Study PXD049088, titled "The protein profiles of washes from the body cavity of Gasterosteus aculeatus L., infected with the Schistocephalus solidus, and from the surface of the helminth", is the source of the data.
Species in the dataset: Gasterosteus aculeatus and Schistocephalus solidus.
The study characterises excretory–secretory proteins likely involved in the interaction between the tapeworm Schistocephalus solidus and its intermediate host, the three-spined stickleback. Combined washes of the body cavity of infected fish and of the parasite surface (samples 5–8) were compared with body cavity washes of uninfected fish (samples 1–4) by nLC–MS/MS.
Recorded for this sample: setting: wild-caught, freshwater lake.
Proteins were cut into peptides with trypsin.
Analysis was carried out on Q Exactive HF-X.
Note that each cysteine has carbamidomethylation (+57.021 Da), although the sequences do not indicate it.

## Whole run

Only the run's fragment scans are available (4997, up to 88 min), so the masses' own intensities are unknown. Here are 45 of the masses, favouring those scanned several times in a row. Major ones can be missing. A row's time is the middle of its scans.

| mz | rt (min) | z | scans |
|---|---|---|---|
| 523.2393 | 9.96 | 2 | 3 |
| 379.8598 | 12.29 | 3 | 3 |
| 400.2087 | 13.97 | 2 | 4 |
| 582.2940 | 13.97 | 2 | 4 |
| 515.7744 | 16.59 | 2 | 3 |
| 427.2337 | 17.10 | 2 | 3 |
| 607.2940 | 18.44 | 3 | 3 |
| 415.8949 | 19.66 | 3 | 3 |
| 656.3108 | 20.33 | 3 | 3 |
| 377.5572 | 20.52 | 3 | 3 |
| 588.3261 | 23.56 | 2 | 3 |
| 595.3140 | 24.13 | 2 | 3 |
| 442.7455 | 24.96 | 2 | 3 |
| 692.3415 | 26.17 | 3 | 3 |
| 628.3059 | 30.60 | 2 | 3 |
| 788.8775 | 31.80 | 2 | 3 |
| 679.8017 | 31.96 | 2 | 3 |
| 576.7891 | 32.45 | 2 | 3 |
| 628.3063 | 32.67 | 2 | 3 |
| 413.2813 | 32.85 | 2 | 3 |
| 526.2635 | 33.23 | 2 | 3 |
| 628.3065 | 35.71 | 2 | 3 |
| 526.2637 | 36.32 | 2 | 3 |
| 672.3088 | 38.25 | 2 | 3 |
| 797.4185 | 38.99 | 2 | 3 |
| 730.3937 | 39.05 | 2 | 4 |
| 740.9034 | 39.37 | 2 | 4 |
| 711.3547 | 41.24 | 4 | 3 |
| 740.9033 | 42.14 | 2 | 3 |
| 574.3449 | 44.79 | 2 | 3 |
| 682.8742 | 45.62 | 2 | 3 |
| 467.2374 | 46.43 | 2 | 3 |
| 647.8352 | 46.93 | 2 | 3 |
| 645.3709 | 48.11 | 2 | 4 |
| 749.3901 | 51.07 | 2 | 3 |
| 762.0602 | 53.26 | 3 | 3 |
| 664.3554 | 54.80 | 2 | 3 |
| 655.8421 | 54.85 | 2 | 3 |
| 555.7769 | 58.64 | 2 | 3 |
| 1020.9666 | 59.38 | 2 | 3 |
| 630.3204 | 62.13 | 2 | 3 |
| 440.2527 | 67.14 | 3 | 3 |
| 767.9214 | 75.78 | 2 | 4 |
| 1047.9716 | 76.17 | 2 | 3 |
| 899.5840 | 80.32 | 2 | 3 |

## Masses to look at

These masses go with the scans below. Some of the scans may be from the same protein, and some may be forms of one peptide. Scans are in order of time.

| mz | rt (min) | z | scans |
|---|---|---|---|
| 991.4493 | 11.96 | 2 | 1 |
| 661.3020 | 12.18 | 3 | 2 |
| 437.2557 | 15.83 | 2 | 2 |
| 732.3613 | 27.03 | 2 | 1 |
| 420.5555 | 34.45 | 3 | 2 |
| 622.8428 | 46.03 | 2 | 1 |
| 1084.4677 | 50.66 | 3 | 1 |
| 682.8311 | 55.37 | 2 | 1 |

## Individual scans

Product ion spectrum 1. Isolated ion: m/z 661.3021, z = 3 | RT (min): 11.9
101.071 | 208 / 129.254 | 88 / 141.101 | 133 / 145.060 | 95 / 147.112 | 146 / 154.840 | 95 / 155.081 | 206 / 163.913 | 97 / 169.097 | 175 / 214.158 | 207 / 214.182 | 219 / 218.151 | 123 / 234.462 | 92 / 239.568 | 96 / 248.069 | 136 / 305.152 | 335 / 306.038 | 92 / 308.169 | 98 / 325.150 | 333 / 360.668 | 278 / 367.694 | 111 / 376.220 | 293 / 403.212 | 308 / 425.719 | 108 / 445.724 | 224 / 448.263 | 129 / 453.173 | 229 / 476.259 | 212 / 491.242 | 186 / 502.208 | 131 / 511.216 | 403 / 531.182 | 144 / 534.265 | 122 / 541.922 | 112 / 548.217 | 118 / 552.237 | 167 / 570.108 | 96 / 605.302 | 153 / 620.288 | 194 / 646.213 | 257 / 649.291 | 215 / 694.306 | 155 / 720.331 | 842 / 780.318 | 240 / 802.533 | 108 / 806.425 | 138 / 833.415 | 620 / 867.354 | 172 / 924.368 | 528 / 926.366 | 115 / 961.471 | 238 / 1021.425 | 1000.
Hits: {"APVAHEDIQPGSCEDASAK": "firm"}
Source protein: Cystatin fetuin-B-type domain-containing protein (A0AAQ4NSP6)
Assigned peaks:
| m/z | ion |
|---|---|
| 101.071 | immonium Q |
| 141.101 | a2 |
| 145.060 | internal GS |
| 147.112 | y1 |
| 155.081 | internal PG |
| 169.097 | b2 |
| 218.151 | y2 |
| 248.069 | internal SC |
| 308.169 | internal VAH |
| 360.668 | b7^2+ |
| 376.220 | y4 |
| 448.263 | a5 |
| 453.173 | internal AHED |
| 476.259 | b5 |
| 491.242 | y5 |
| 502.208 | y10-18^2+ |
| 511.216 | y10^2+ |
| 531.182 | internal PGSCE |
| 534.265 | internal PVAHE |
| 605.302 | b6 |
| 620.288 | y6 |
| 646.213 | internal PGSCED |
| 649.291 | internal PVAHED |
| 720.331 | b7 |
| 780.318 | y7 |
| 833.415 | b8 |
| 867.354 | y8 |
| 924.368 | y9 |
| 961.471 | b9 |
| 1021.425 | y10 |

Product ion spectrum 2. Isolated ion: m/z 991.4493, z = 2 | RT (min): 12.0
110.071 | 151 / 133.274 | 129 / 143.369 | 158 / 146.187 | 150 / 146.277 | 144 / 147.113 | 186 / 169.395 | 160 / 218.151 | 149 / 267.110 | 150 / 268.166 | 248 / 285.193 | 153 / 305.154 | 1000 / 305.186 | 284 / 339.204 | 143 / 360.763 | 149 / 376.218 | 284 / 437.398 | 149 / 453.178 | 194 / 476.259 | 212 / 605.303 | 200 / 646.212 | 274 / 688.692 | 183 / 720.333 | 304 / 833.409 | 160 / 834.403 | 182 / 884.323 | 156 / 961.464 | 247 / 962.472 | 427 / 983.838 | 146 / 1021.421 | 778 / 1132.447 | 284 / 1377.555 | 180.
The same neutral mass as scan 1, in a different charge state and at about the same time. Shared peaks include scan 1's b6, b7, b8, b9, y1, y2, y4 and y10.
Hits: {"APVAHEDIQPGSCEDASAK": "firm"}
Source protein: Cystatin fetuin-B-type domain-containing protein (A0AAQ4NSP6)
Assigned peaks:
| m/z | ion |
|---|---|
| 110.071 | immonium H |
| 147.113 | y1 |
| 218.151 | y2 |
| 267.110 | internal HE |
| 268.166 | b3 |
| 305.186 | y3 |
| 339.204 | b4 |
| 376.218 | y4 |
| 476.259 | b5 |
| 605.303 | b6 |
| 646.212 | internal PGSCED |
| 720.333 | b7 |
| 833.409 | b8 |
| 961.464 | b9 |
| 1021.421 | y10 |
| 1132.447 | y11-17 |

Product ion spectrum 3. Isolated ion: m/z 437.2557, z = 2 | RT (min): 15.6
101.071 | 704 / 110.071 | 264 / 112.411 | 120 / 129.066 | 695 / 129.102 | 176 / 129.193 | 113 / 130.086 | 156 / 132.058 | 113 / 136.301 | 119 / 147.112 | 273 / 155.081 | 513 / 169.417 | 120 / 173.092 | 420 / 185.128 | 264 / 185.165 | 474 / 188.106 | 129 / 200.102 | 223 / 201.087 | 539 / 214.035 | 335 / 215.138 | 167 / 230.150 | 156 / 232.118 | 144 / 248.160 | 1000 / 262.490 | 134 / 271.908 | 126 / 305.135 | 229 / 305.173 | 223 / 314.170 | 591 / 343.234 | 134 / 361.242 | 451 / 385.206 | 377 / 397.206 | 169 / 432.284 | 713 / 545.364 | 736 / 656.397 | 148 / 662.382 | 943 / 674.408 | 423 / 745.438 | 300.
Hits: {"GAAELALTK": "firm"}
Source protein: Cystatin fetuin-B-type domain-containing protein (A0AAQ4NSP6)
Assigned peaks:
| m/z | ion |
|---|---|
| 101.071 | a2 |
| 129.066 | b2 |
| 129.102 | y1-18 |
| 130.086 | y1-17 |
| 147.112 | y1 |
| 173.092 | internal AE-28 |
| 185.128 | internal LA |
| 200.102 | b3 |
| 201.087 | internal AE |
| 215.138 | internal LT |
| 230.150 | y2-18 |
| 248.160 | y2 |
| 314.170 | internal AEL |
| 343.234 | y3-18 |
| 361.242 | y3 |
| 385.206 | internal AAEL |
| 432.284 | y4 |
| 545.364 | y5 |
| 656.397 | y6-18 |
| 674.408 | y6 |
| 745.438 | y7 |

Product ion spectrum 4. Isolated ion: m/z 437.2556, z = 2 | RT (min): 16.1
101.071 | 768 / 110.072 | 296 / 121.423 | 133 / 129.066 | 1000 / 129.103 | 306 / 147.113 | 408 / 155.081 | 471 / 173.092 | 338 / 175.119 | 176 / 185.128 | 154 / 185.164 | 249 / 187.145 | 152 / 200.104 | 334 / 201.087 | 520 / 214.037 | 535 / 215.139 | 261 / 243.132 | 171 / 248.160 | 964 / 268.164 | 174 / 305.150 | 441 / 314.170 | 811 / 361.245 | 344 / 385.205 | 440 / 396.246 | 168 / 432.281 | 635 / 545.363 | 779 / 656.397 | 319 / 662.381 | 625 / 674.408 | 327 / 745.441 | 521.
The same precursor as scan 3. The peaks in common include that scan's b3, y1, y2, y3, y4, y5, y6 and y7.
Hits: {"GAAELALTK": "firm"}
Source protein: Cystatin fetuin-B-type domain-containing protein (A0AAQ4NSP6)
Assigned peaks:
| m/z | ion |
|---|---|
| 101.071 | a2 |
| 129.066 | b2 |
| 129.103 | y1-18 |
| 147.113 | y1 |
| 173.092 | internal AE-28 |
| 185.128 | internal LA |
| 187.145 | internal LT-28 |
| 200.104 | b3 |
| 201.087 | internal AE |
| 215.139 | internal LT |
| 243.132 | internal EL |
| 248.160 | y2 |
| 314.170 | internal AEL |
| 361.245 | y3 |
| 385.205 | internal AAEL |
| 432.281 | y4 |
| 545.363 | y5 |
| 656.397 | y6-18 |
| 674.408 | y6 |
| 745.441 | y7 |

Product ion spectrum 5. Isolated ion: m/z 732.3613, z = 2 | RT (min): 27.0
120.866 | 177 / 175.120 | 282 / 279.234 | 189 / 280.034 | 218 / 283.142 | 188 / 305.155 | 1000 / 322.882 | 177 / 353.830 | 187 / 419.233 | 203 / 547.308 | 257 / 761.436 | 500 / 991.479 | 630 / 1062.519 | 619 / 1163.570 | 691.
Hits: {"ATQTADDTLQMIR": "firm"}
Source protein: Apolipoprotein A-IV a (G3NGN8)
Assigned peaks:
| m/z | ion |
|---|---|
| 175.120 | y1 |
| 283.142 | b3-18 |
| 547.308 | y4 |
| 761.436 | y6 |
| 991.479 | y8 |
| 1062.519 | y9 |
| 1163.570 | y10 |

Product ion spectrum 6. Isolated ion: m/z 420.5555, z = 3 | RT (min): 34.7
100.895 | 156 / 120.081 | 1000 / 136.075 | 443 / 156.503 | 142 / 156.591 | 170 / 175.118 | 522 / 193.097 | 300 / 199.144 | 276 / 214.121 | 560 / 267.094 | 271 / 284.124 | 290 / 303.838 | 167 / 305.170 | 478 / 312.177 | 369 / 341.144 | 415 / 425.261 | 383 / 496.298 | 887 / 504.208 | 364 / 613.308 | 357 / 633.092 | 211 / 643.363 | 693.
Hits: {"[Delta:H(2)C(2)]-QEGYIFALHR": "good"}
Source protein: a variant or close relative of Cystatin fetuin-B-type domain-containing protein (A0AAQ4NSP6)
Assigned peaks:
| m/z | ion |
|---|---|
| 120.081 | immonium F |
| 136.075 | immonium Y |
| 156.591 | y2^2+ |
| 175.118 | y1 |
| 267.094 | b2-17 |
| 284.124 | b2 |
| 312.177 | y2 |
| 341.144 | b3 |
| 425.261 | y3 |
| 496.298 | y4 |
| 504.208 | b4 |
| 643.363 | y5 |

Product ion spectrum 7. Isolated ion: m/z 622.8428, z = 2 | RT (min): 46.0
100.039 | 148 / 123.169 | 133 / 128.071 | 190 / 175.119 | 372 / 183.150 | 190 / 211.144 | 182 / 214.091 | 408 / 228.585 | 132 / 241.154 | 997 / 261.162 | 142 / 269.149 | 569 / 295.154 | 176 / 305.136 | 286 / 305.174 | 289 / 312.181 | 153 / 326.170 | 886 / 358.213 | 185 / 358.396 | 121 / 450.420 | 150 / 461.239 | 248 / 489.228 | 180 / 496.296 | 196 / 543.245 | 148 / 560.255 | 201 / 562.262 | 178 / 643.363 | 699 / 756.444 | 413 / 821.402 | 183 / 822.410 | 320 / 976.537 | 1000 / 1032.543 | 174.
Hits: {"[Delta:H(2)C(2)]-LEGYIFALHR": "good"}
Source protein: Cystatin fetuin-B-type domain-containing protein (A0AAQ4NSP6)
Assigned peaks:
| m/z | ion |
|---|---|
| 175.119 | y1 |
| 241.154 | a2 |
| 269.149 | b2 |
| 295.154 | y2-17 |
| 312.181 | y2 |
| 326.170 | b3 |
| 461.239 | a4 |
| 489.228 | b4 |
| 496.296 | y4 |
| 643.363 | y5 |
| 756.444 | y6 |
| 976.537 | y8 |

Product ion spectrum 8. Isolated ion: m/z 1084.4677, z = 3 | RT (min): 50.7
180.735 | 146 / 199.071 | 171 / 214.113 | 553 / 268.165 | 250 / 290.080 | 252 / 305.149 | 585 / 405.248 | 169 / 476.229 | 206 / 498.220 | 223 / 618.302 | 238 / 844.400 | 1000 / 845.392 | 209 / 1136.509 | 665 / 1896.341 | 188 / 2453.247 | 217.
Hits: {"ATLFYSPDNDADTSVECEVYEPEAAEAEK as its M+1 isotope": "tentative"}
Source protein: Cystatin fetuin-B-type domain-containing protein (A0AAQ4NSP6), if the peptide is right
Assigned peaks:
| m/z | ion |
|---|---|
| 268.165 | b3-18 |
| 290.080 | internal EC |
| 476.229 | y4 |
| 498.220 | internal PEAAE |
| 618.302 | y6 |
| 844.400 | y8 |
| 1136.509 | y10 |

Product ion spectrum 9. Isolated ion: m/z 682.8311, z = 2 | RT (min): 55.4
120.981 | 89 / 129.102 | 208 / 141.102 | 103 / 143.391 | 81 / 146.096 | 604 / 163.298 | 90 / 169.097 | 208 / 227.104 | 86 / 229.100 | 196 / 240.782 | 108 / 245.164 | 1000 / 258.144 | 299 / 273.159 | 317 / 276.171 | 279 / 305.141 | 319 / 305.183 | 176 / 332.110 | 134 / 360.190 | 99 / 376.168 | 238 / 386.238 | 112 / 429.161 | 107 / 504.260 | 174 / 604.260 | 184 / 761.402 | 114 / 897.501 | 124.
Hits: {"[Delta:H(2)C(2)]-VFSEDPMFKPAA": "tentative"}
Source protein: Cystatin fetuin-B-type domain-containing protein (A0AAQ4NSP6), if the peptide is right
Assigned peaks:
| m/z | ion |
|---|---|
| 245.164 | a2 |
| 258.144 | y3 |
| 273.159 | b2 |
| 332.110 | internal SED |
| 360.190 | b3 |
| 376.168 | internal PMF |
| 386.238 | y4 |
| 429.161 | internal SEDP |
| 504.260 | internal PMFK |
| 604.260 | b5 |
| 761.402 | y7 |

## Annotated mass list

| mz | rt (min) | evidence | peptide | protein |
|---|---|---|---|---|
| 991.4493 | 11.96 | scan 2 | APVAHEDIQPGSCEDASAK | Cystatin fetuin-B-type domain-containing protein (A0AAQ4NSP6) |
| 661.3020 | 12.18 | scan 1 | APVAHEDIQPGSCEDASAK | Cystatin fetuin-B-type domain-containing protein (A0AAQ4NSP6) |
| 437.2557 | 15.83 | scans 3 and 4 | GAAELALTK | Cystatin fetuin-B-type domain-containing protein (A0AAQ4NSP6) |
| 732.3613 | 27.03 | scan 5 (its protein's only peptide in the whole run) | ATQTADDTLQMIR | Apolipoprotein A-IV a (G3NGN8) (rests on one peptide) |
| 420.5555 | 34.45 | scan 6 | [Delta:H(2)C(2)]-QEGYIFALHR | a variant or close relative of Cystatin fetuin-B-type domain-containing protein (A0AAQ4NSP6) |
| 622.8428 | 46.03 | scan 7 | [Delta:H(2)C(2)]-LEGYIFALHR | Cystatin fetuin-B-type domain-containing protein (A0AAQ4NSP6) |
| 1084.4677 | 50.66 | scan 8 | ATLFYSPDNDADTSVECEVYEPEAAEAEK as its M+1 isotope (uncertain) | Cystatin fetuin-B-type domain-containing protein (A0AAQ4NSP6), if the peptide is right |
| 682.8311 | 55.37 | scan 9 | [Delta:H(2)C(2)]-VFSEDPMFKPAA (only a guess) | Cystatin fetuin-B-type domain-containing protein (A0AAQ4NSP6), if the peptide is right |

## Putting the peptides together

- Scans 1, 2, 3, 4, 6 and 7: 4 peptides of Cystatin fetuin-B-type domain-containing protein (A0AAQ4NSP6) or of its close relatives. Scans 8 and 9 may belong here too.